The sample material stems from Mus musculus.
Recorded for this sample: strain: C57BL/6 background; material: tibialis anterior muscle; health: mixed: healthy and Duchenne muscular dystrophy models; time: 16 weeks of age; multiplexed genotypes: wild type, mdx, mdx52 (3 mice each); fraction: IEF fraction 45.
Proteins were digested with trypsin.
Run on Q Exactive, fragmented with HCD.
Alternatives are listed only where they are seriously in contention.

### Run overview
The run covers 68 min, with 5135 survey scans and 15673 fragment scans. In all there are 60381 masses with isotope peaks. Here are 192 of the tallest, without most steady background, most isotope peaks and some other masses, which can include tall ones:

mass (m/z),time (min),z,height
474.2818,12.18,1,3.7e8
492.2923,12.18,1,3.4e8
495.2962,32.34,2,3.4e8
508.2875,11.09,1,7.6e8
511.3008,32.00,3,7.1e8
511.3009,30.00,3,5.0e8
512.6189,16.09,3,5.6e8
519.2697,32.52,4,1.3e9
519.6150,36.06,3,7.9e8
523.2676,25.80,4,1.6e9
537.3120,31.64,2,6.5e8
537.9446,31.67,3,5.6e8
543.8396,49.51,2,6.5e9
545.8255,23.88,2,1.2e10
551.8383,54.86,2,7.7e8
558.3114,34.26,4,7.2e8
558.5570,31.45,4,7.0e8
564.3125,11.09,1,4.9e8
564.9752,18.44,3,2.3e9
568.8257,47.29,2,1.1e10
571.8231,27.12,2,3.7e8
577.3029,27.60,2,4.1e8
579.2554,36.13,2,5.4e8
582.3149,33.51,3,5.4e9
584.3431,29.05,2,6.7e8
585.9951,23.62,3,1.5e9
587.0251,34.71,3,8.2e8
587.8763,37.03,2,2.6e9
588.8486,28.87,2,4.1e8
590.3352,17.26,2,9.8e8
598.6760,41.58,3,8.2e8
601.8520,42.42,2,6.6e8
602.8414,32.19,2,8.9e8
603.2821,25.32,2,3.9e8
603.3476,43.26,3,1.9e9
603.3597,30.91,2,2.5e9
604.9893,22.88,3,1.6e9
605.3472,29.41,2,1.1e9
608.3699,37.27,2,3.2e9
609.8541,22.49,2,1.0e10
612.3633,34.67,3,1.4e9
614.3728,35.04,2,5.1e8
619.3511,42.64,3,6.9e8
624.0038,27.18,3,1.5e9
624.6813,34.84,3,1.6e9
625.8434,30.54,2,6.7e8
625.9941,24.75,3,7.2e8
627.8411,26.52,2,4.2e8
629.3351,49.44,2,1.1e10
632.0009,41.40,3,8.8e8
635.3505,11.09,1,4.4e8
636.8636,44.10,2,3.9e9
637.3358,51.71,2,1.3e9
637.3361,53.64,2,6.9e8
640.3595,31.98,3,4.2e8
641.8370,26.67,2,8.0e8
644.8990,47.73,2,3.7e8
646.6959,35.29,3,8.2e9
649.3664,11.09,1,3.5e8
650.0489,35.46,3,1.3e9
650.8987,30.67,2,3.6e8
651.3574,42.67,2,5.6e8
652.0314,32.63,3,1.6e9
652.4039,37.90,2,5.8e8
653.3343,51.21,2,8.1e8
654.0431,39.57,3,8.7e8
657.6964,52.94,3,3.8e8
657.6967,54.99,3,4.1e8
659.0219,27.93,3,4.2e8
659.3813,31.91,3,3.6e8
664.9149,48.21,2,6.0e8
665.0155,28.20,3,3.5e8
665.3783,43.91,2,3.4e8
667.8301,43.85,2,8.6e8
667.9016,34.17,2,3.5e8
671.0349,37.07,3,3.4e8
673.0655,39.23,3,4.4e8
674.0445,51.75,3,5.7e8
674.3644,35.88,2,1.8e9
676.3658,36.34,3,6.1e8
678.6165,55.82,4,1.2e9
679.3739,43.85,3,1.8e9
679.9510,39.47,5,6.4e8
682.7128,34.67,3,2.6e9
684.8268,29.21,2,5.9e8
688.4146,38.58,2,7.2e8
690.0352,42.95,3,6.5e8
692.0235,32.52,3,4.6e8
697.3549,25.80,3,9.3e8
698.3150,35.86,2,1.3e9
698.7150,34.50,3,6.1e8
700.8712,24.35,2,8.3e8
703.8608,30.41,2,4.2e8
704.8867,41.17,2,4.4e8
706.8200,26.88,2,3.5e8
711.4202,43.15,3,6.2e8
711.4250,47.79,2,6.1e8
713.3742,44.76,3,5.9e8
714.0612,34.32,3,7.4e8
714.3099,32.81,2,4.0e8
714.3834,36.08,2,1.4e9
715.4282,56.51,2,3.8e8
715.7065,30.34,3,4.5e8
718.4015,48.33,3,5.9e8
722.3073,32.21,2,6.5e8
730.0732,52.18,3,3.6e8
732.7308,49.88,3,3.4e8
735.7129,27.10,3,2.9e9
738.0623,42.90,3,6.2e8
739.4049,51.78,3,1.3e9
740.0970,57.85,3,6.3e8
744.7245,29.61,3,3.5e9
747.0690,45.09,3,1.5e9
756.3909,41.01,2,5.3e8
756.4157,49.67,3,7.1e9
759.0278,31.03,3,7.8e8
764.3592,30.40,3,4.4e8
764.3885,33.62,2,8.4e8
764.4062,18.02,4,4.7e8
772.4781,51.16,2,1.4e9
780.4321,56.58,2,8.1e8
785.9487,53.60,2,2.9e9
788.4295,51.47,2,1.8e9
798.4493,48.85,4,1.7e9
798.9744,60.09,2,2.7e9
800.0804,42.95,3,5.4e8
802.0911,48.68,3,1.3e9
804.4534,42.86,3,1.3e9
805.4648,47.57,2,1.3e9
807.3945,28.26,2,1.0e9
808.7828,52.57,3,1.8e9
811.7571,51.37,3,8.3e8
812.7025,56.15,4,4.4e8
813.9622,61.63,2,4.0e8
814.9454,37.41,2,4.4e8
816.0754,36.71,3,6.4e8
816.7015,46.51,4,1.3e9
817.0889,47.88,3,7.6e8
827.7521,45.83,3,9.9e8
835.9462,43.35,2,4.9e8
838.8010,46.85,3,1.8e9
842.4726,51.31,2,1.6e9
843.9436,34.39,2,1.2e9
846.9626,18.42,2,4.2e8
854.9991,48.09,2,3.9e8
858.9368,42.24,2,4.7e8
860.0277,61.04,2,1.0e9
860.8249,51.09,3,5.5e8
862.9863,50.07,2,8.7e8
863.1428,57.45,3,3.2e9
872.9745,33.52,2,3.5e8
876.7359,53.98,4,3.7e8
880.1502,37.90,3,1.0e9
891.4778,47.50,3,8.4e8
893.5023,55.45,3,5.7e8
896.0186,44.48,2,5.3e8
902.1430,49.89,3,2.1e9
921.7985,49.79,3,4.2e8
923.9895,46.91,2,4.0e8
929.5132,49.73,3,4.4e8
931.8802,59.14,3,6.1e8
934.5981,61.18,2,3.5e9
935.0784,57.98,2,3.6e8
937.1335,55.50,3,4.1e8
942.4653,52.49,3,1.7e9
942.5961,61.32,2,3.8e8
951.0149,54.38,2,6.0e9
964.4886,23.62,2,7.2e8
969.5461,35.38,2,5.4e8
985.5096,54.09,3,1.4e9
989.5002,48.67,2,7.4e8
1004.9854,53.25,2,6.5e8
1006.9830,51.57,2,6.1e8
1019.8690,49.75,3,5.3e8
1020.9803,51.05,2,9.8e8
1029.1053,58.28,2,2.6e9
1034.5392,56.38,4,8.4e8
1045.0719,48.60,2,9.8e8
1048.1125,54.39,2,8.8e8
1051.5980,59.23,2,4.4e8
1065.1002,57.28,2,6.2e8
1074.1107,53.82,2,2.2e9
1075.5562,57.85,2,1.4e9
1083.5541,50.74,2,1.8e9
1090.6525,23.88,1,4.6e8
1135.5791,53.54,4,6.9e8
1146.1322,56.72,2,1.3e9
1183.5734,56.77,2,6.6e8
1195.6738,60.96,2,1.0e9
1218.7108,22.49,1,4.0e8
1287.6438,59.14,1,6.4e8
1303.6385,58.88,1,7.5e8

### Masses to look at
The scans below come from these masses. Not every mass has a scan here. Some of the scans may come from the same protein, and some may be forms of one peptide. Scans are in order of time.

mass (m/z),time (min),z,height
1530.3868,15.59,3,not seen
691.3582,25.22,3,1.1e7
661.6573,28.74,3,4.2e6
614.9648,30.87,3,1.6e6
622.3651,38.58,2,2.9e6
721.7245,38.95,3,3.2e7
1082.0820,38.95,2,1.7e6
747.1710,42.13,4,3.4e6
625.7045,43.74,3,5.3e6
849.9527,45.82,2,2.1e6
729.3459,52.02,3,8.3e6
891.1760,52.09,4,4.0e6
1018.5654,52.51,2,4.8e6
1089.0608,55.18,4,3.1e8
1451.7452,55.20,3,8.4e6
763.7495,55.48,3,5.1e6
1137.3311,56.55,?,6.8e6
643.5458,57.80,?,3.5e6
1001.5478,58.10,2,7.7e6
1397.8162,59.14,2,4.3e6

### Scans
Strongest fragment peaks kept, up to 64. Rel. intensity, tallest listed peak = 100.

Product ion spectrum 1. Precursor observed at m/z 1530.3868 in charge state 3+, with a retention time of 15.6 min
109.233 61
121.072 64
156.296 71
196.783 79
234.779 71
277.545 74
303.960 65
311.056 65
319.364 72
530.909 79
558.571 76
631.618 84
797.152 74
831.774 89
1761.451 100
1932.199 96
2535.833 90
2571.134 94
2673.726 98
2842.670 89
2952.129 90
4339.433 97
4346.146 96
ID: unknown

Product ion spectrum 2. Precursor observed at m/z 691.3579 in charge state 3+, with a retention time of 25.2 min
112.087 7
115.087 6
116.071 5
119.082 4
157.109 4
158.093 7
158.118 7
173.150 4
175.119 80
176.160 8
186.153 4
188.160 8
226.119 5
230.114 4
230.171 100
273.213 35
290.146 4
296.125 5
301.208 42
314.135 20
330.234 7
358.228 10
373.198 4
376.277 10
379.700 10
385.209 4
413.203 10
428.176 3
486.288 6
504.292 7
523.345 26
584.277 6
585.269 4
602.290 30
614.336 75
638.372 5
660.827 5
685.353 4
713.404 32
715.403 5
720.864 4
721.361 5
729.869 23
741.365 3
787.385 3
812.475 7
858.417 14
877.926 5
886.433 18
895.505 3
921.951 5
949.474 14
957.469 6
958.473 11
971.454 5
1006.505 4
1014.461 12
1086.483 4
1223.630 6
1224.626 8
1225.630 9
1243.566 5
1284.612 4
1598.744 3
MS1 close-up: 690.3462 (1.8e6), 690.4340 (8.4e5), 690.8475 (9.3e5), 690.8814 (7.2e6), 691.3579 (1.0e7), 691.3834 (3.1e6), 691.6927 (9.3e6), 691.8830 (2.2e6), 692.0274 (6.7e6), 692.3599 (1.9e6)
ID: [+229.1629]-APTDVVTQGSERPQSDR
Estimated probability: 0.99
Fragment ions:
112.087 7 [immonium R-17]
115.087 6 [?]
116.071 5 [?]
119.082 4 [?]
157.109 4 [y1-18]
158.093 7 [y1-17]
158.118 7 [?]
173.150 4 [?]
175.119 80 [y1]
176.160 8 [?]
186.153 4 [?]
188.160 8 [?]
226.119 5 [internal PQ]
230.114 4 [internal TQ]
230.171 100 [cleaved tag]
273.213 35 [a1]
290.146 4 [y2]
296.125 5 [internal PTD-18]
301.208 42 [b1]
314.135 20 [internal PTD]
330.234 7 [?]
358.228 10 [?]
373.198 4 [?]
376.277 10 [?]
379.700 10 [y6^2]
385.209 4 [?]
413.203 10 [internal PTDV]
428.176 3 [internal PQSD]
486.288 6 [?]
504.292 7 [?]
523.345 26 [?]
584.277 6 [y5-18]
585.269 4 [y5-17]
602.290 30 [y5]
614.336 75 [b4]
638.372 5 [?]
660.827 5 [?]
685.353 4 [p-18^3]
713.404 32 [b5]
715.403 5 [?]
720.864 4 [y13-18^2]
721.361 5 [y13-17^2]
729.869 23 [y13^2]
741.365 3 [y6-17]
787.385 3 [y14^2]
812.475 7 [b6]
858.417 14 [?]
877.926 5 [y16-17^2]
886.433 18 [y16^2]
895.505 3 [b7-18]
921.951 5 [?]
949.474 14 [b16^2]
957.469 6 [?]
958.473 11 [?]
971.454 5 [?]
1006.505 4 [?]
1014.461 12 [y9-17]
1086.483 4 [?]
1223.630 6 [?]
1224.626 8 [?]
1225.630 9 [?]
1243.566 5 [y11-17]
1284.612 4 [?]
1598.744 3 [?]

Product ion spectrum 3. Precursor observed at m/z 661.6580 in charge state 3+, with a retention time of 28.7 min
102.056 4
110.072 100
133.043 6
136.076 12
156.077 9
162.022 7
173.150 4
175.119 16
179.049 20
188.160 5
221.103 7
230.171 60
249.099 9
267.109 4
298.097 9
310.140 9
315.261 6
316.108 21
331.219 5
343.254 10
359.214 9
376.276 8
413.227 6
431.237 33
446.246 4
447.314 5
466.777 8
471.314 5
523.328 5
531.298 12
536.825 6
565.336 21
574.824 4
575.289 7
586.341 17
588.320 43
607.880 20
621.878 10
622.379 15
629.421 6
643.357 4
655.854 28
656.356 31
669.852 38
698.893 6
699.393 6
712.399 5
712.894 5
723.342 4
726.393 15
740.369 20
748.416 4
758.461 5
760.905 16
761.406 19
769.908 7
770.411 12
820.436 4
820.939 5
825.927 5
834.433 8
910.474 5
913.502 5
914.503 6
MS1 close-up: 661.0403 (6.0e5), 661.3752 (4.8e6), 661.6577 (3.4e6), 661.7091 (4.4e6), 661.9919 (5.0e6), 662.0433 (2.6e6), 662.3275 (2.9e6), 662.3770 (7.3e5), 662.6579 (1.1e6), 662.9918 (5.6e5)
ID: [+229.1629]-ESEK[+229.1629]ENYLSEHC[+57.0215]
Estimated probability: 0.99
Fragment ions:
102.056 4 [immonium E]
110.072 100 [immonium H]
133.043 6 [immonium C(cam)]
136.076 12 [immonium Y]
156.077 9 [?]
162.022 7 [?]
173.150 4 [?]
175.119 16 [?]
179.049 20 [y1]
188.160 5 [?]
221.103 7 [?]
230.171 60 [cleaved tag]
249.099 9 [internal EH-18]
267.109 4 [internal EH]
298.097 9 [y2-18]
310.140 9 [?]
315.261 6 [?]
316.108 21 [y2]
331.219 5 [a1]
343.254 10 [?]
359.214 9 [b1]
376.276 8 [?]
413.227 6 [?]
431.237 33 [?]
446.246 4 [b2]
447.314 5 [?]
466.777 8 [b4^2]
471.314 5 [?]
523.328 5 [?]
531.298 12 [b5^2]
536.825 6 [?]
565.336 21 [?]
574.824 4 [?]
575.289 7 [b3]
586.341 17 [?]
588.320 43 [b6^2]
607.880 20 [?]
621.878 10 [?]
622.379 15 [?]
629.421 6 [?]
643.357 4 [?]
655.854 28 [?]
656.356 31 [?]
669.852 38 [b7^2]
698.893 6 [?]
699.393 6 [?]
712.399 5 [?]
712.894 5 [?]
723.342 4 [?]
726.393 15 [b8^2]
740.369 20 [?]
748.416 4 [?]
758.461 5 [?]
760.905 16 [b9-18^2]
761.406 19 [b9-18^2 iso1]
769.908 7 [b9^2]
770.411 12 [b9^2 iso1]
820.436 4 [?]
820.939 5 [?]
825.927 5 [?]
834.433 8 [b10^2]
910.474 5 [?]
913.502 5 [?]
914.503 6 [?]

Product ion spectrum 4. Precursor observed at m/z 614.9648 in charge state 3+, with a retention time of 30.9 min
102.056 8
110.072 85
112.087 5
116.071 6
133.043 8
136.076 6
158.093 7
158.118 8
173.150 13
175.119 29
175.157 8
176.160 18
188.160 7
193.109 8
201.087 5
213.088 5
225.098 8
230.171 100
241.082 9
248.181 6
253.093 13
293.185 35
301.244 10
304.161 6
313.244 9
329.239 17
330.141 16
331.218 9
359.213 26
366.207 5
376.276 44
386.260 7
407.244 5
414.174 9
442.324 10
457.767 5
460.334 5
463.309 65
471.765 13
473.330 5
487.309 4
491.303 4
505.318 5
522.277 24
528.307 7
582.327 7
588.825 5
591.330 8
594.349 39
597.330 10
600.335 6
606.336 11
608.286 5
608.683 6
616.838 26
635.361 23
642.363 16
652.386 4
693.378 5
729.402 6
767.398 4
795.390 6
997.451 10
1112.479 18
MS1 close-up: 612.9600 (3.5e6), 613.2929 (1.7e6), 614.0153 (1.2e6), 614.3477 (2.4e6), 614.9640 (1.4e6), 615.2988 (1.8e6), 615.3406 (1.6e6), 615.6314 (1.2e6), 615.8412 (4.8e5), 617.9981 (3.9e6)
ID: [+229.1629]-EYLC[+57.0215]SDDHMSK[+229.1629]
Estimated probability: 0.99
Fragment ions:
102.056 8 [immonium E]
110.072 85 [immonium H]
112.087 5 [?]
116.071 6 [?]
133.043 8 [immonium C(cam)]
136.076 6 [immonium Y]
158.093 7 [?]
158.118 8 [?]
173.150 13 [?]
175.119 29 [?]
175.157 8 [?]
176.160 18 [?]
188.160 7 [?]
193.109 8 [?]
201.087 5 [?]
213.088 5 [?]
225.098 8 [?]
230.171 100 [cleaved tag]
241.082 9 [?]
248.181 6 [?]
253.093 13 [?]
293.185 35 [?]
301.244 10 [?]
304.161 6 [?]
313.244 9 [?]
329.239 17 [?]
330.141 16 [?]
331.218 9 [a1]
359.213 26 [b1]
366.207 5 [y4^2]
376.276 44 [y1]
386.260 7 [?]
407.244 5 [?]
414.174 9 [?]
442.324 10 [?]
457.767 5 [?]
460.334 5 [?]
463.309 65 [y2]
471.765 13 [?]
473.330 5 [?]
487.309 4 [?]
491.303 4 [?]
505.318 5 [?]
522.277 24 [b2]
528.307 7 [?]
582.327 7 [?]
588.825 5 [?]
591.330 8 [?]
594.349 39 [y3]
597.330 10 [?]
600.335 6 [?]
606.336 11 [?]
608.286 5 [?]
608.683 6 [?]
616.838 26 [?]
635.361 23 [b3]
642.363 16 [?]
652.386 4 [?]
693.378 5 [?]
729.402 6 [?]
767.398 4 [a4]
795.390 6 [b4]
997.451 10 [b6]
1112.479 18 [b7]

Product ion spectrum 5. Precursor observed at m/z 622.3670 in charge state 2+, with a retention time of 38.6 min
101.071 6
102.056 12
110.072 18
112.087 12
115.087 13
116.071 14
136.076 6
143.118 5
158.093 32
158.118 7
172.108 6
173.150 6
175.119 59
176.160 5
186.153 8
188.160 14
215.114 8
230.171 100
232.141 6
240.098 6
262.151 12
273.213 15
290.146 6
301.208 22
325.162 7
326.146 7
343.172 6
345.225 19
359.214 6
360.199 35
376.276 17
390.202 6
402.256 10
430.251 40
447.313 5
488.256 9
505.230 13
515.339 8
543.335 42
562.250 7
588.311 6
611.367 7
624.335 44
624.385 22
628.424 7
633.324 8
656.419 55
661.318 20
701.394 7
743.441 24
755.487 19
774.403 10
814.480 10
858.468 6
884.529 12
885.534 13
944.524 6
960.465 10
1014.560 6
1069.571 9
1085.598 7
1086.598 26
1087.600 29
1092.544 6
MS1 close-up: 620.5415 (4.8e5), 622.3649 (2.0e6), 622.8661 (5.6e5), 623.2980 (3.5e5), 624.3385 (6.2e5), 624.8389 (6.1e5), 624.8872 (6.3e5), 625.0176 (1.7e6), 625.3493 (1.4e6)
ID: [+229.1629]-AELLVEQGR
Estimated probability: 0.99
Fragment ions:
101.071 6 [immonium Q]
102.056 12 [immonium E]
110.072 18 [?]
112.087 12 [immonium R-17]
115.087 13 [?]
116.071 14 [?]
136.076 6 [?]
143.118 5 [?]
158.093 32 [y1-17]
158.118 7 [?]
172.108 6 [?]
173.150 6 [?]
175.119 59 [y1]
176.160 5 [?]
186.153 8 [?]
188.160 14 [?]
215.114 8 [y2-17]
230.171 100 [cleaved tag]
232.141 6 [y2]
240.098 6 [?]
262.151 12 [?]
273.213 15 [a1]
290.146 6 [?]
301.208 22 [b1]
325.162 7 [?]
326.146 7 [?]
343.172 6 [y3-17]
345.225 19 [?]
359.214 6 [?]
360.199 35 [y3]
376.276 17 [?]
390.202 6 [?]
402.256 10 [a2]
430.251 40 [b2]
447.313 5 [?]
488.256 9 [?]
505.230 13 [?]
515.339 8 [a3]
543.335 42 [b3]
562.250 7 [?]
588.311 6 [y5]
611.367 7 [?]
624.335 44 [?]
624.385 22 [?]
628.424 7 [a4]
633.324 8 [?]
656.419 55 [b4]
661.318 20 [?]
701.394 7 [y6]
743.441 24 [?]
755.487 19 [b5]
774.403 10 [?]
814.480 10 [y7]
858.468 6 [?]
884.529 12 [b6]
885.534 13 [b6 iso1]
944.524 6 [?]
960.465 10 [?]
1014.560 6 [?]
1069.571 9 [?]
1085.598 7 [?]
1086.598 26 [?]
1087.600 29 [?]
1092.544 6 [?]

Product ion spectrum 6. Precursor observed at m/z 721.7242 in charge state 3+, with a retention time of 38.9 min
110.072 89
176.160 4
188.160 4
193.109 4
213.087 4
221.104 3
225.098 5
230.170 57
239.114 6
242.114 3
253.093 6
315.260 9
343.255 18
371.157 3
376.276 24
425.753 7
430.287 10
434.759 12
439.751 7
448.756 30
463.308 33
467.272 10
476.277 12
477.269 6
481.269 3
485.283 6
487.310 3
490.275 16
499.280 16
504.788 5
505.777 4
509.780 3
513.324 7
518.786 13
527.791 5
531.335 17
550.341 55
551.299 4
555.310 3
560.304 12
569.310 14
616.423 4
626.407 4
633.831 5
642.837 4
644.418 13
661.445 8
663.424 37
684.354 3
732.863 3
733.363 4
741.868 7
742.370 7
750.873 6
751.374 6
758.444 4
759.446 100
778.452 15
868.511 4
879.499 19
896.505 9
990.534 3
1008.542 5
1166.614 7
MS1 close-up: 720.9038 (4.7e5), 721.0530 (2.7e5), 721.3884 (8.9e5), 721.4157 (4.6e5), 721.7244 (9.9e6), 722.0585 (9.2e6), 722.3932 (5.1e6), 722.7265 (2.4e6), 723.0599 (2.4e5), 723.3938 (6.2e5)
ID: [+229.1629]-LSTLDHTGTETDLSSK[+229.1629]
Estimated probability: 0.99
Fragment ions:
110.072 89 [immonium H]
176.160 4 [?]
188.160 4 [?]
193.109 4 [?]
213.087 4 [?]
221.104 3 [internal HT-18]
225.098 5 [internal DH-28]
230.170 57 [cleaved tag]
239.114 6 [internal HT]
242.114 3 [?]
253.093 6 [internal DH]
315.260 9 [a1]
343.255 18 [b1]
371.157 3 [?]
376.276 24 [y1]
425.753 7 [?]
430.287 10 [b2]
434.759 12 [?]
439.751 7 [b6-18^2]
448.756 30 [b6^2]
463.308 33 [y2]
467.272 10 [?]
476.277 12 [?]
477.269 6 [?]
481.269 3 [?]
485.283 6 [?]
487.310 3 [?]
490.275 16 [b7-18^2]
499.280 16 [b7^2]
504.788 5 [?]
505.777 4 [?]
509.780 3 [?]
513.324 7 [b3-18]
518.786 13 [b8-18^2]
527.791 5 [b8^2]
531.335 17 [b3]
550.341 55 [y3]
551.299 4 [?]
555.310 3 [?]
560.304 12 [?]
569.310 14 [b9-18^2]
616.423 4 [a4]
626.407 4 [b4-18]
633.831 5 [b10-18^2]
642.837 4 [b10^2]
644.418 13 [b4]
661.445 8 [?]
663.424 37 [y4]
684.354 3 [b11-18^2]
732.863 3 [?]
733.363 4 [?]
741.868 7 [b12-18^2]
742.370 7 [b12-18^2 iso1]
750.873 6 [b12^2]
751.374 6 [y12-18^2]
758.444 4 [?]
759.446 100 [b5]
778.452 15 [y5]
868.511 4 [a6]
879.499 19 [y6]
896.505 9 [b6]
990.534 3 [y7-18]
1008.542 5 [y7]
1166.614 7 [y9]

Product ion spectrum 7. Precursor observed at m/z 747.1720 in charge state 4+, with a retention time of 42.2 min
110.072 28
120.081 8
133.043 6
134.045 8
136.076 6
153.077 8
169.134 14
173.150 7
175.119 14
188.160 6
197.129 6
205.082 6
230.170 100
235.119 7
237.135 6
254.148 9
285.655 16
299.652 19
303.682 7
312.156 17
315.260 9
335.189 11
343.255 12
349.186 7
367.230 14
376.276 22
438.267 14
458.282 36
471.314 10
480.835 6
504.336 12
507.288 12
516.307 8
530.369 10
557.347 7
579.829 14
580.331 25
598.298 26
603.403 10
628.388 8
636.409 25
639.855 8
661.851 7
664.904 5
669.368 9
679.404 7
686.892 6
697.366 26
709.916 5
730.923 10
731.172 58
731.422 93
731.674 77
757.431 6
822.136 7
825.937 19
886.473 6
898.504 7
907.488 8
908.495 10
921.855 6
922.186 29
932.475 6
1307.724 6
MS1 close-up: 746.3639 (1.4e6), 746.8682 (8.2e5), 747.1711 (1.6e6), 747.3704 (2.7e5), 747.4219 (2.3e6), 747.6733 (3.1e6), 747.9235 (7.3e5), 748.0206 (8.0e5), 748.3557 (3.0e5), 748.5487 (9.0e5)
ID: [+229.1629]-IDVAEEEK[+229.1629]YDM[+15.9949]EVK[+229.1629]VQK[+229.1629]
Estimated probability: 0.99
Fragment ions:
110.072 28 [?]
120.081 8 [?]
133.043 6 [?]
134.045 8 [?]
136.076 6 [immonium Y]
153.077 8 [?]
169.134 14 [?]
173.150 7 [?]
175.119 14 [?]
188.160 6 [?]
197.129 6 [?]
205.082 6 [?]
230.170 100 [cleaved tag]
235.119 7 [?]
237.135 6 [?]
254.148 9 [?]
285.655 16 [?]
299.652 19 [?]
303.682 7 [?]
312.156 17 [?]
315.260 9 [a1]
335.189 11 [?]
343.255 12 [b1]
349.186 7 [?]
367.230 14 [?]
376.276 22 [y1]
438.267 14 [?]
458.282 36 [b2]
471.314 10 [?]
480.835 6 [y4^2]
504.336 12 [y2]
507.288 12 [?]
516.307 8 [?]
530.369 10 [y5^2]
557.347 7 [b3]
579.829 14 [?]
580.331 25 [?]
598.298 26 [?]
603.403 10 [y3]
628.388 8 [b4]
636.409 25 [?]
639.855 8 [?]
661.851 7 [?]
664.904 5 [?]
669.368 9 [?]
679.404 7 [?]
686.892 6 [b8^2]
697.366 26 [?]
709.916 5 [?]
730.923 10 [?]
731.172 58 [p-64^4]
731.422 93 [p-64^4 iso1]
731.674 77 [p-64^4 iso2]
757.431 6 [b5]
822.136 7 [?]
825.937 19 [b10^2]
886.473 6 [b6]
898.504 7 [?]
907.488 8 [?]
908.495 10 [?]
921.855 6 [?]
922.186 29 [?]
932.475 6 [?]
1307.724 6 [?]

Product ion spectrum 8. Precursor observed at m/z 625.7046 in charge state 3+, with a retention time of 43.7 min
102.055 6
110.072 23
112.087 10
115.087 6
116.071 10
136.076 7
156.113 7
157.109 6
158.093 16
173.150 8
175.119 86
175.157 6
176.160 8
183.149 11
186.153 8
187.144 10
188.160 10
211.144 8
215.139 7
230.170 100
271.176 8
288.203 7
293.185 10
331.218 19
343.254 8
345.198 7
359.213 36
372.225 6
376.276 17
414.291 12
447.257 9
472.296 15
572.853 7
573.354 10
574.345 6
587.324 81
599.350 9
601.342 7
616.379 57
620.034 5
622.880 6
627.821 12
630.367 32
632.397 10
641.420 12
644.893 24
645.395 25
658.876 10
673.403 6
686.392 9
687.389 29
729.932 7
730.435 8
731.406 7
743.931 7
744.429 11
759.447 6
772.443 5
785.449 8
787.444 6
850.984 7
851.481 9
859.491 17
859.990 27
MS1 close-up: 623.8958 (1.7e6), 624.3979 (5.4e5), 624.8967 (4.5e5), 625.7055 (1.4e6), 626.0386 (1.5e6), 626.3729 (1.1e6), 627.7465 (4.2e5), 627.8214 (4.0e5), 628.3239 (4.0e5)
ID: [+229.1629]-ELDVTK[+229.1629]DNLTLR
Estimated probability: 0.99
Fragment ions:
102.055 6 [immonium E]
110.072 23 [?]
112.087 10 [immonium R-17]
115.087 6 [?]
116.071 10 [?]
136.076 7 [?]
156.113 7 [?]
157.109 6 [y1-18]
158.093 16 [y1-17]
173.150 8 [?]
175.119 86 [y1]
175.157 6 [?]
176.160 8 [?]
183.149 11 [?]
186.153 8 [?]
187.144 10 [internal LT-28]
188.160 10 [?]
211.144 8 [?]
215.139 7 [internal LT]
230.170 100 [cleaved tag]
271.176 8 [y2-17]
288.203 7 [y2]
293.185 10 [?]
331.218 19 [a1]
343.254 8 [?]
345.198 7 [?]
359.213 36 [b1]
372.225 6 [y3-17]
376.276 17 [?]
414.291 12 [?]
447.257 9 [?]
472.296 15 [b2]
572.853 7 [b6^2]
573.354 10 [b6^2 iso1]
574.345 6 [?]
587.324 81 [b3]
599.350 9 [y5-17]
601.342 7 [?]
616.379 57 [y5]
620.034 5 [p-17^3]
622.880 6 [?]
627.821 12 [?]
630.367 32 [b7^2]
632.397 10 [?]
641.420 12 [?]
644.893 24 [y9^2]
645.395 25 [y9^2 iso1]
658.876 10 [?]
673.403 6 [?]
686.392 9 [b4]
687.389 29 [b8^2]
729.932 7 [?]
730.435 8 [?]
731.406 7 [y6]
743.931 7 [b9^2]
744.429 11 [b9^2 iso1]
759.447 6 [a5]
772.443 5 [?]
785.449 8 [b10-18^2]
787.444 6 [b5]
850.984 7 [?]
851.481 9 [?]
859.491 17 [?]
859.990 27 [?]

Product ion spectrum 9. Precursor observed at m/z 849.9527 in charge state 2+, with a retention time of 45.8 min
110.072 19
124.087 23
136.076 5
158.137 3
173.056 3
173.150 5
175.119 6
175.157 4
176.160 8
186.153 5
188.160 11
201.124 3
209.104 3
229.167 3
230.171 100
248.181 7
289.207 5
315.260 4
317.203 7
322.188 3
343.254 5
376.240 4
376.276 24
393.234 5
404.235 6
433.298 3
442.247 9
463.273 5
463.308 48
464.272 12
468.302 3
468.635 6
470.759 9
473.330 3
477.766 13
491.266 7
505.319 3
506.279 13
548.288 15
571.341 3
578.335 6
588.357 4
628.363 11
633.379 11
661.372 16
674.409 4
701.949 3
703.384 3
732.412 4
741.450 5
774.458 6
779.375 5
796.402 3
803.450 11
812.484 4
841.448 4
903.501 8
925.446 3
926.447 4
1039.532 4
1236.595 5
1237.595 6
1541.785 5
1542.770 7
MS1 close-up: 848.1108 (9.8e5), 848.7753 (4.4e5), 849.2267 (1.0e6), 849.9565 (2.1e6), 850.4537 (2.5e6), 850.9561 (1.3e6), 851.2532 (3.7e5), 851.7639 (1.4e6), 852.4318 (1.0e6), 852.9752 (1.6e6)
ID: [+229.1629]-SSSGLLEW[+31.9898]DSK[+229.1629]
Estimated probability: 0.90
Fragment ions:
110.072 19 [?]
124.087 23 [?]
136.076 5 [?]
158.137 3 [?]
173.056 3 [?]
173.150 5 [?]
175.119 6 [?]
175.157 4 [?]
176.160 8 [?]
186.153 5 [?]
188.160 11 [?]
201.124 3 [?]
209.104 3 [?]
229.167 3 [?]
230.171 100 [cleaved tag]
248.181 7 [?]
289.207 5 [a1]
315.260 4 [?]
317.203 7 [b1]
322.188 3 [?]
343.254 5 [?]
376.240 4 [a2]
376.276 24 [y1]
393.234 5 [?]
404.235 6 [b2]
433.298 3 [?]
442.247 9 [?]
463.273 5 [a3]
463.308 48 [y2]
464.272 12 [?]
468.302 3 [?]
468.635 6 [?]
470.759 9 [?]
473.330 3 [?]
477.766 13 [?]
491.266 7 [b3]
505.319 3 [?]
506.279 13 [?]
548.288 15 [b4]
571.341 3 [?]
578.335 6 [y3]
588.357 4 [?]
628.363 11 [?]
633.379 11 [a5]
661.372 16 [b5]
674.409 4 [?]
701.949 3 [?]
703.384 3 [?]
732.412 4 [?]
741.450 5 [?]
774.458 6 [b6]
779.375 5 [y4-17]
796.402 3 [y4]
803.450 11 [?]
812.484 4 [?]
841.448 4 [?]
903.501 8 [b7]
925.446 3 [y5]
926.447 4 [?]
1039.532 4 [?]
1236.595 5 [b9]
1237.595 6 [b9 iso1]
1541.785 5 [?]
1542.770 7 [?]

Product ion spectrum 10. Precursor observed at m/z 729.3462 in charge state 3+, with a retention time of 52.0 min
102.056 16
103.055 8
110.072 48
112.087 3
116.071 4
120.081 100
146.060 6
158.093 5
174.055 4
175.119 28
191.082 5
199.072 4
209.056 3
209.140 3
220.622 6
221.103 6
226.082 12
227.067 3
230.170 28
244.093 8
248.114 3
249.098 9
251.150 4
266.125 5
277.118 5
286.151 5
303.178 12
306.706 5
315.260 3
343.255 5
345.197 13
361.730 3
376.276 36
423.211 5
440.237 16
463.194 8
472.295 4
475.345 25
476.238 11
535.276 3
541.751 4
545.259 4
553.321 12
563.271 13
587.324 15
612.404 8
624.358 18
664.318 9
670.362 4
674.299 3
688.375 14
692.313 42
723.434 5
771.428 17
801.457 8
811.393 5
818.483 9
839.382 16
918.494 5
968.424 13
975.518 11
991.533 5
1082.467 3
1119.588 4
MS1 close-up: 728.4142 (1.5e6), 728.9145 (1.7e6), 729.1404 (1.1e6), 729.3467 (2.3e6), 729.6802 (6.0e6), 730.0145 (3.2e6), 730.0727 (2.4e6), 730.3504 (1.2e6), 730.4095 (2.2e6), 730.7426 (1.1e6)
ID: [+229.1629]-DMSEFENEGFFALHQR
Estimated probability: 0.99
Fragment ions:
102.056 16 [immonium E]
103.055 8 [?]
110.072 48 [immonium H]
112.087 3 [immonium R-17]
116.071 4 [?]
120.081 100 [immonium F]
146.060 6 [?]
158.093 5 [y1-17]
174.055 4 [?]
175.119 28 [y1]
191.082 5 [?]
199.072 4 [?]
209.056 3 [?]
209.140 3 [?]
220.622 6 [y3^2]
221.103 6 [?]
226.082 12 [internal EN-18]
227.067 3 [?]
230.170 28 [cleaved tag]
244.093 8 [internal EN]
248.114 3 [?]
249.098 9 [?]
251.150 4 [internal LH]
266.125 5 [internal HQ]
277.118 5 [internal EF]
286.151 5 [y2-17]
303.178 12 [y2]
306.706 5 [?]
315.260 3 [?]
343.255 5 [?]
345.197 13 [b1]
361.730 3 [?]
376.276 36 [?]
423.211 5 [y3-17]
440.237 16 [y3]
463.194 8 [?]
472.295 4 [?]
475.345 25 [?]
476.238 11 [b2]
535.276 3 [a3]
541.751 4 [?]
545.259 4 [b3-18]
553.321 12 [y4]
563.271 13 [b3]
587.324 15 [?]
612.404 8 [?]
624.358 18 [y5]
664.318 9 [a4]
670.362 4 [?]
674.299 3 [b4-18]
688.375 14 [?]
692.313 42 [b4]
723.434 5 [?]
771.428 17 [y6]
801.457 8 [?]
811.393 5 [?]
818.483 9 [?]
839.382 16 [b5]
918.494 5 [y7]
968.424 13 [b6]
975.518 11 [y8]
991.533 5 [?]
1082.467 3 [b7]
1119.588 4 [?]

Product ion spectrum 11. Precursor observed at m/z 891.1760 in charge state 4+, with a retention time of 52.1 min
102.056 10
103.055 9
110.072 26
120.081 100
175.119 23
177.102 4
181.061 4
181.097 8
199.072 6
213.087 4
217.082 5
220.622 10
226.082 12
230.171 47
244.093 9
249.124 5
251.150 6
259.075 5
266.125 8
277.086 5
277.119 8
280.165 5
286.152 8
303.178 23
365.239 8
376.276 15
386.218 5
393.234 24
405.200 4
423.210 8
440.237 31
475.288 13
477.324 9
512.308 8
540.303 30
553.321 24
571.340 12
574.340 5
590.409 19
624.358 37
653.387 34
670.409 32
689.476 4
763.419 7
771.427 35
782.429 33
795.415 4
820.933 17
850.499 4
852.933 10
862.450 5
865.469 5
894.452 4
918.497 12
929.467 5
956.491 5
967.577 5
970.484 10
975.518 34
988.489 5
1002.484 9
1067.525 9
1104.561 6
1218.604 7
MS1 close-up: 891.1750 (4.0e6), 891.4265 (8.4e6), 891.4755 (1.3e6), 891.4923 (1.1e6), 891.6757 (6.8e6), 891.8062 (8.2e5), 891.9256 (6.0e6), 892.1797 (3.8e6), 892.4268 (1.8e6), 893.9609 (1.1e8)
Against scan 10, the neutral mass is about 1375.66 Da heavier. The peaks in common include that scan's y2, y3, y3^2, y4, y5, y6, y7 and y8.
ID: [+229.1629]-YFLEM[+15.9949]SDTK[+229.1629]DM[+15.9949]SEFENEGFFALHQR
Estimated probability: 0.99
Fragment ions:
102.056 10 [immonium E]
103.055 9 [?]
110.072 26 [immonium H]
120.081 100 [immonium F]
175.119 23 [y1]
177.102 4 [?]
181.061 4 [?]
181.097 8 [?]
199.072 6 [internal DT-18]
213.087 4 [?]
217.082 5 [internal DT]
220.622 10 [y3^2]
226.082 12 [internal EN-18]
230.171 47 [cleaved tag]
244.093 9 [internal EN]
249.124 5 [internal EF-28]
251.150 6 [internal LH]
259.075 5 [internal EM[+15.9949]-18]
266.125 8 [internal HQ]
277.086 5 [internal EM[+15.9949]]
277.119 8 [internal EF]
280.165 5 [?]
286.152 8 [y2-17]
303.178 23 [y2]
365.239 8 [a1]
376.276 15 [?]
386.218 5 [y6^2]
393.234 24 [b1]
405.200 4 [?]
423.210 8 [y3-17]
440.237 31 [y3]
475.288 13 [?]
477.324 9 [?]
512.308 8 [a2]
540.303 30 [b2]
553.321 24 [y4]
571.340 12 [?]
574.340 5 [internal DTK[+229.1629]]
590.409 19 [?]
624.358 37 [y5]
653.387 34 [b3]
670.409 32 [?]
689.476 4 [?]
763.419 7 [?]
771.427 35 [y6]
782.429 33 [b4]
795.415 4 [b9^2]
820.933 17 [?]
850.499 4 [?]
852.933 10 [b10^2]
862.450 5 [?]
865.469 5 [b5-64]
894.452 4 [?]
918.497 12 [y7]
929.467 5 [b5]
956.491 5 [?]
967.577 5 [?]
970.484 10 [?]
975.518 34 [y8]
988.489 5 [?]
1002.484 9 [?]
1067.525 9 [b7-64]
1104.561 6 [y9]
1218.604 7 [y10]

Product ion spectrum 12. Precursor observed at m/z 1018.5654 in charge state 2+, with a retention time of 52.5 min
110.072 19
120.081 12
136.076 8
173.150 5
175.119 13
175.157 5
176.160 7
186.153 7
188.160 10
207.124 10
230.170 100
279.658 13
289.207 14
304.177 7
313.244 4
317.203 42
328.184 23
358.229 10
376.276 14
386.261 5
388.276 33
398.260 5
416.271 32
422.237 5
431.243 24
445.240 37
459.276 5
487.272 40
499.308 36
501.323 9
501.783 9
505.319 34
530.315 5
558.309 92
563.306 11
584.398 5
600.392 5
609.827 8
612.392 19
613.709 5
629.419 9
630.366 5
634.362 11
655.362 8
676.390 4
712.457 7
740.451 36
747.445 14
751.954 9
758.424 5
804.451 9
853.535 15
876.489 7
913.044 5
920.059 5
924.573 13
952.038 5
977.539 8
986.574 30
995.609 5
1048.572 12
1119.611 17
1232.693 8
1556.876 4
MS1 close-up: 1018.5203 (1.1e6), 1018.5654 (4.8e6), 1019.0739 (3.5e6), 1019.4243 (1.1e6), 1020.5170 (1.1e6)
ID: [+229.1629]-SVM[+15.9949]LQIAATELEK[+229.1629]E
Estimated probability: 0.90
Fragment ions:
110.072 19 [?]
120.081 12 [?]
136.076 8 [?]
173.150 5 [?]
175.119 13 [?]
175.157 5 [?]
176.160 7 [?]
186.153 7 [?]
188.160 10 [?]
207.124 10 [?]
230.170 100 [cleaved tag]
279.658 13 [?]
289.207 14 [a1]
304.177 7 [?]
313.244 4 [?]
317.203 42 [b1]
328.184 23 [?]
358.229 10 [?]
376.276 14 [?]
386.261 5 [?]
388.276 33 [a2]
398.260 5 [b2-18]
416.271 32 [b2]
422.237 5 [?]
431.243 24 [?]
445.240 37 [?]
459.276 5 [?]
487.272 40 [?]
499.308 36 [b3-64]
501.323 9 [?]
501.783 9 [?]
505.319 34 [y2]
530.315 5 [?]
558.309 92 [?]
563.306 11 [b3]
584.398 5 [?]
600.392 5 [internal LEK[+229.1629]]
609.827 8 [?]
612.392 19 [b4-64]
613.709 5 [?]
629.419 9 [?]
630.366 5 [?]
634.362 11 [y3]
655.362 8 [?]
676.390 4 [b4]
712.457 7 [?]
740.451 36 [b5-64]
747.445 14 [y4]
751.954 9 [?]
758.424 5 [?]
804.451 9 [b5]
853.535 15 [b6-64]
876.489 7 [y5]
913.044 5 [?]
920.059 5 [?]
924.573 13 [b7-64]
952.038 5 [?]
977.539 8 [y6]
986.574 30 [p-64^2]
995.609 5 [b8-64]
1048.572 12 [y7]
1119.611 17 [y8]
1232.693 8 [y9]
1556.876 4 [y12-64]

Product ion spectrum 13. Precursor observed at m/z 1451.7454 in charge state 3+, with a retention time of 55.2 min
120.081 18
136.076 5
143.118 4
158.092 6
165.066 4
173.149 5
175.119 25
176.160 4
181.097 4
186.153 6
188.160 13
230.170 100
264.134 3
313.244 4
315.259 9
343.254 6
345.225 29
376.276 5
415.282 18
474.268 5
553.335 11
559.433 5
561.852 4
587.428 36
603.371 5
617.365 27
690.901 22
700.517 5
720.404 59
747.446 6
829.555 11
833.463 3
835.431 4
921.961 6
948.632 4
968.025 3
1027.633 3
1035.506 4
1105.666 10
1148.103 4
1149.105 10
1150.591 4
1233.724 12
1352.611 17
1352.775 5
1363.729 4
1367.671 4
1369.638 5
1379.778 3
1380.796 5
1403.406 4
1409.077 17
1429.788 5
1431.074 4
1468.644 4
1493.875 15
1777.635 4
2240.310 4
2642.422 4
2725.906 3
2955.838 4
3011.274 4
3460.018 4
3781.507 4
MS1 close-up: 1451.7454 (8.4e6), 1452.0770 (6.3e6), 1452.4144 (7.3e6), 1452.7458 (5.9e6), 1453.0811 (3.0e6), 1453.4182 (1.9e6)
ID: [+229.1629]-K[+229.1629]IEFEQFLPM[+15.9949]M[+15.9949]QAISNNK[+229.1629]DQGGYEDFVEGLR
Estimated probability: 0.90
Fragment ions:
120.081 18 [immonium F]
136.076 5 [immonium Y]
143.118 4 [?]
158.092 6 [y1-17]
165.066 4 [?]
173.149 5 [?]
175.119 25 [y1]
176.160 4 [?]
181.097 4 [?]
186.153 6 [?]
188.160 13 [?]
230.170 100 [cleaved tag]
264.134 3 [?]
313.244 4 [?]
315.259 9 [?]
343.254 6 [?]
345.225 29 [y3]
376.276 5 [?]
415.282 18 [b3^2]
474.268 5 [y4]
553.335 11 [b5^2]
559.433 5 [a1]
561.852 4 [?]
587.428 36 [b1]
603.371 5 [?]
617.365 27 [b6^2]
690.901 22 [b7^2]
700.517 5 [b2]
720.404 59 [y6]
747.446 6 [b8^2]
829.555 11 [b3]
833.463 3 [?]
835.431 4 [y7]
921.961 6 [?]
948.632 4 [?]
968.025 3 [?]
1027.633 3 [?]
1035.506 4 [y16^2]
1105.666 10 [b5]
1148.103 4 [?]
1149.105 10 [?]
1150.591 4 [?]
1233.724 12 [b6]
1352.611 17 [y12-17]
1352.775 5 [?]
1363.729 4 [?]
1367.671 4 [?]
1369.638 5 [y12]
1379.778 3 [?]
1380.796 5 [b7]
1403.406 4 [?]
1409.077 17 [?]
1429.788 5 [?]
1431.074 4 [?]
1468.644 4 [?]
1493.875 15 [b8]
1777.635 4 [?]
2240.310 4 [?]
2642.422 4 [?]
2725.906 3 [?]
2955.838 4 [?]
3011.274 4 [?]
3460.018 4 [?]
3781.507 4 [?]

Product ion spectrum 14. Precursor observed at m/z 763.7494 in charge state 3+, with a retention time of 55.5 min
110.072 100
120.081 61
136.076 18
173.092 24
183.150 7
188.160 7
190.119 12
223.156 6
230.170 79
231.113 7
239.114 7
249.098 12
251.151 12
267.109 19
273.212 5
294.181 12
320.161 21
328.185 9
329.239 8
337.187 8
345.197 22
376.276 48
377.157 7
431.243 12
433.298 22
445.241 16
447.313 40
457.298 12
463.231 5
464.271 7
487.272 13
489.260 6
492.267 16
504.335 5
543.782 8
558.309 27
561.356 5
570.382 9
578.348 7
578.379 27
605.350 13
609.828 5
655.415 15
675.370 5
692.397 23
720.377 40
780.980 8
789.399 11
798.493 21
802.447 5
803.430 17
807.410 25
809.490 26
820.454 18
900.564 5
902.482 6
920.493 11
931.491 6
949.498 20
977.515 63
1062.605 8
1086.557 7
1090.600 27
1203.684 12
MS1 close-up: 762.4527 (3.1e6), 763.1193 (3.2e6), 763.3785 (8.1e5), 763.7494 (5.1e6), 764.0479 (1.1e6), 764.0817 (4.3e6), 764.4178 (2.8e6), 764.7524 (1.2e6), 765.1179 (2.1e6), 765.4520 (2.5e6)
ID: [+229.1629]-DFIDSLGLLHEQNMAK[+229.1629]
Estimated probability: 0.99
Fragment ions:
110.072 100 [immonium H]
120.081 61 [immonium F]
136.076 18 [?]
173.092 24 [?]
183.150 7 [?]
188.160 7 [?]
190.119 12 [?]
223.156 6 [internal LH-28]
230.170 79 [cleaved tag]
231.113 7 [?]
239.114 7 [internal HE-28]
249.098 12 [internal HE-18]
251.151 12 [internal LH]
267.109 19 [internal HE]
273.212 5 [?]
294.181 12 [?]
320.161 21 [?]
328.185 9 [?]
329.239 8 [?]
337.187 8 [?]
345.197 22 [b1]
376.276 48 [y1]
377.157 7 [?]
431.243 12 [?]
433.298 22 [?]
445.241 16 [?]
447.313 40 [y2]
457.298 12 [?]
463.231 5 [?]
464.271 7 [a2]
487.272 13 [?]
489.260 6 [?]
492.267 16 [b2]
504.335 5 [?]
543.782 8 [y7^2]
558.309 27 [?]
561.356 5 [?]
570.382 9 [?]
578.348 7 [y3]
578.379 27 [?]
605.350 13 [b3]
609.828 5 [?]
655.415 15 [?]
675.370 5 [y4-17]
692.397 23 [y4]
720.377 40 [b4]
780.980 8 [?]
789.399 11 [b5-18]
798.493 21 [?]
802.447 5 [?]
803.430 17 [y5-17]
807.410 25 [b5]
809.490 26 [?]
820.454 18 [y5]
900.564 5 [?]
902.482 6 [b6-18]
920.493 11 [b6]
931.491 6 [y6-18]
949.498 20 [y6]
977.515 63 [b7]
1062.605 8 [a8]
1086.557 7 [y7]
1090.600 27 [b8]
1203.684 12 [b9]

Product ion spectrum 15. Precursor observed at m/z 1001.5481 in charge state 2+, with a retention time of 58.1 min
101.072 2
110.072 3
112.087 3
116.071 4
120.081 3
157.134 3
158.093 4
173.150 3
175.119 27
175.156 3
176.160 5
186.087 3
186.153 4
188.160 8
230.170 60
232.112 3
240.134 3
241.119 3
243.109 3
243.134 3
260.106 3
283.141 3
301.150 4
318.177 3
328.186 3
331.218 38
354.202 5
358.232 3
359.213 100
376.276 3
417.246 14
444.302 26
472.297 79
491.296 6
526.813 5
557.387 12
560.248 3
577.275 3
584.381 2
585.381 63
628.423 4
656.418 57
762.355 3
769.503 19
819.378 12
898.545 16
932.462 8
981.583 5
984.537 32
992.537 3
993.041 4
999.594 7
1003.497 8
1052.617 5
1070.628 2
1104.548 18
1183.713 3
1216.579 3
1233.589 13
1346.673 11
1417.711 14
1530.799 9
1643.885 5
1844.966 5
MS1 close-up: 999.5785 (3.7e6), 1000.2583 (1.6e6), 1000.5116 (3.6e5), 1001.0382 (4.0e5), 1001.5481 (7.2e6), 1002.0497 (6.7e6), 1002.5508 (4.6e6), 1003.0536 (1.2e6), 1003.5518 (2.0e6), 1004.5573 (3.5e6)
ID: [+229.1629]-ELLALETALGGQC[+57.0215]VE[+14.0157]R
Estimated probability: 0.90
Fragment ions:
101.072 2 [immonium Q]
110.072 3 [?]
112.087 3 [immonium R-17]
116.071 4 [?]
120.081 3 [?]
157.134 3 [?]
158.093 4 [y1-17]
173.150 3 [?]
175.119 27 [y1]
175.156 3 [?]
176.160 5 [?]
186.087 3 [internal GQ]
186.153 4 [?]
188.160 8 [?]
230.170 60 [cleaved tag]
232.112 3 [internal C[+57.0215]V-28]
240.134 3 [?]
241.119 3 [?]
243.109 3 [internal GGQ]
243.134 3 [internal LE]
260.106 3 [internal C[+57.0215]V]
283.141 3 [?]
301.150 4 [y2-17]
318.177 3 [y2]
328.186 3 [?]
331.218 38 [a1]
354.202 5 [?]
358.232 3 [?]
359.213 100 [b1]
376.276 3 [?]
417.246 14 [y3]
444.302 26 [a2]
472.297 79 [b2]
491.296 6 [?]
526.813 5 [?]
557.387 12 [a3]
560.248 3 [y4-17]
577.275 3 [y4]
584.381 2 [?]
585.381 63 [b3]
628.423 4 [a4]
656.418 57 [b4]
762.355 3 [y6]
769.503 19 [b5]
819.378 12 [y7]
898.545 16 [b6]
932.462 8 [y8]
981.583 5 [b7-18]
984.537 32 [?]
992.537 3 [p-18^2]
993.041 4 [p-17^2]
999.594 7 [b7]
1003.497 8 [y9]
1052.617 5 [b8-18]
1070.628 2 [b8]
1104.548 18 [y10]
1183.713 3 [b9]
1216.579 3 [?]
1233.589 13 [y11]
1346.673 11 [y12]
1417.711 14 [y13]
1530.799 9 [y14]
1643.885 5 [y15]
1844.966 5 [?]

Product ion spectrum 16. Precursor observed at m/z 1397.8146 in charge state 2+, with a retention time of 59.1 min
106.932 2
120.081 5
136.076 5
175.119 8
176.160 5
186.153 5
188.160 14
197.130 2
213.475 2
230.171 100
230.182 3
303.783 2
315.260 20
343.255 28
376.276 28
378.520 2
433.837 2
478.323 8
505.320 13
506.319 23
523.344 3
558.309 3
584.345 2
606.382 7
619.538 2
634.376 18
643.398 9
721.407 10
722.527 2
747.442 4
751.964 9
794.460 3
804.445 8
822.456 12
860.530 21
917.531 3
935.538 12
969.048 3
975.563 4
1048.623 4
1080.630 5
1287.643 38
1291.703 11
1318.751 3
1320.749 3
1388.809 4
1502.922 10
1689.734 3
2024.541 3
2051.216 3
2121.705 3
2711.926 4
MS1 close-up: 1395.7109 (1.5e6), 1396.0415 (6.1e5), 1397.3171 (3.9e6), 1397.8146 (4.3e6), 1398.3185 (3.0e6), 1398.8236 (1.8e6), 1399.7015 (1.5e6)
ID: [+229.1629]-LYQSTLLQDGLK[+229.1629]DLLEEK[+229.1629] with an M+1 precursor
Estimated probability: 0.99
Fragment ions:
106.932 2 [?]
120.081 5 [?]
136.076 5 [immonium Y]
175.119 8 [?]
176.160 5 [?]
186.153 5 [?]
188.160 14 [?]
197.130 2 [?]
213.475 2 [?]
230.171 100 [cleaved tag]
230.182 3 [?]
303.783 2 [?]
315.260 20 [a1]
343.255 28 [b1]
376.276 28 [y1]
378.520 2 [?]
433.837 2 [?]
478.323 8 [a2]
505.320 13 [y2]
506.319 23 [b2]
523.344 3 [?]
558.309 3 [?]
584.345 2 [?]
606.382 7 [a3]
619.538 2 [?]
634.376 18 [b3]
643.398 9 [internal DGLK[+229.1629]]
721.407 10 [b4]
722.527 2 [?]
747.442 4 [y4]
751.964 9 [y9^2]
794.460 3 [a5]
804.445 8 [b5-18]
822.456 12 [b5]
860.530 21 [y5]
917.531 3 [b6-18]
935.538 12 [b6]
969.048 3 [?]
975.563 4 [y6]
1048.623 4 [b7]
1080.630 5 [b15^2]
1287.643 38 [?]
1291.703 11 [b9]
1318.751 3 [?]
1320.749 3 [?]
1388.809 4 [p-17^2]
1502.922 10 [y9]
1689.734 3 [?]
2024.541 3 [?]
2051.216 3 [?]
2121.705 3 [?]
2711.926 4 [?]

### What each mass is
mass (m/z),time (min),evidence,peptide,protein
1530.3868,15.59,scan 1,unlabelled,-
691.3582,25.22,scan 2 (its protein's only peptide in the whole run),[+229.1629]-APTDVVTQGSERPQSDR,Alpk3 (rests on one peptide)
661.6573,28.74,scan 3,[+229.1629]-ESEK[+229.1629]ENYLSEHC[+57.0215],Tnni2
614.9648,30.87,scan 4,[+229.1629]-EYLC[+57.0215]SDDHMSK[+229.1629],Xirp2
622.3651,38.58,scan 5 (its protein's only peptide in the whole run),[+229.1629]-AELLVEQGR,Rad50 (rests on one peptide)
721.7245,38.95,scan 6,[+229.1629]-LSTLDHTGTETDLSSK[+229.1629],Xirp2
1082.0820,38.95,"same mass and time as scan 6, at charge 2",[+229.1629]-LSTLDHTGTETDLSSK[+229.1629],Xirp2
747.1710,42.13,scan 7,[+229.1629]-IDVAEEEK[+229.1629]YDM[+15.9949]EVK[+229.1629]VQK[+229.1629],Tnni2
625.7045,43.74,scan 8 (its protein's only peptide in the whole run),[+229.1629]-ELDVTK[+229.1629]DNLTLR,Smco1 (rests on one peptide)
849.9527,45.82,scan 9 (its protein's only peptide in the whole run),[+229.1629]-SSSGLLEW[+31.9898]DSK[+229.1629],Hnrnpl (rests on one peptide)
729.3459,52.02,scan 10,[+229.1629]-DMSEFENEGFFALHQR,Prkcq
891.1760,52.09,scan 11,[+229.1629]-YFLEM[+15.9949]SDTK[+229.1629]DM[+15.9949]SEFENEGFFALHQR,Prkcq
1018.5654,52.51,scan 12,[+229.1629]-SVM[+15.9949]LQIAATELEK[+229.1629]E,Tnni2
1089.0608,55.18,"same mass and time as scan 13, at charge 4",[+229.1629]-K[+229.1629]IEFEQFLPM[+15.9949]M[+15.9949]QAISNNK[+229.1629]DQGGYEDFVEGLR,Myl1
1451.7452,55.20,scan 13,[+229.1629]-K[+229.1629]IEFEQFLPM[+15.9949]M[+15.9949]QAISNNK[+229.1629]DQGGYEDFVEGLR,Myl1
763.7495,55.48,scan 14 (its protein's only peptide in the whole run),[+229.1629]-DFIDSLGLLHEQNMAK[+229.1629],Eif3m (rests on one peptide)
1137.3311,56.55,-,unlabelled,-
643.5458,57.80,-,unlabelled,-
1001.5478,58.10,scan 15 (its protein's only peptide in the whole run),[+229.1629]-ELLALETALGGQC[+57.0215]VE[+14.0157]R,Tcap (rests on one peptide)
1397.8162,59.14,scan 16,[+229.1629]-LYQSTLLQDGLK[+229.1629]DLLEEK[+229.1629] with an M+1 precursor,Klhl41

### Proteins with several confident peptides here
- Scans 3, 7 and 12: 3 peptides of Troponin I, fast skeletal muscle (Tnni2, P13412). These scans cover residues 20-33, 38-49 and 72-88 of its 182 residues.
- Scans 4 and 6: 2 peptides of Xin actin-binding repeat-containing protein 2 (Xirp2, Q4U4S6). These scans cover residues 1843-1853 and 2455-2470 of its 3784 residues.
- Scans 10 and 11: 2 peptides of Protein kinase C theta type (Prkcq, Q02111). These scans cover residues 121-145 of its 707 residues.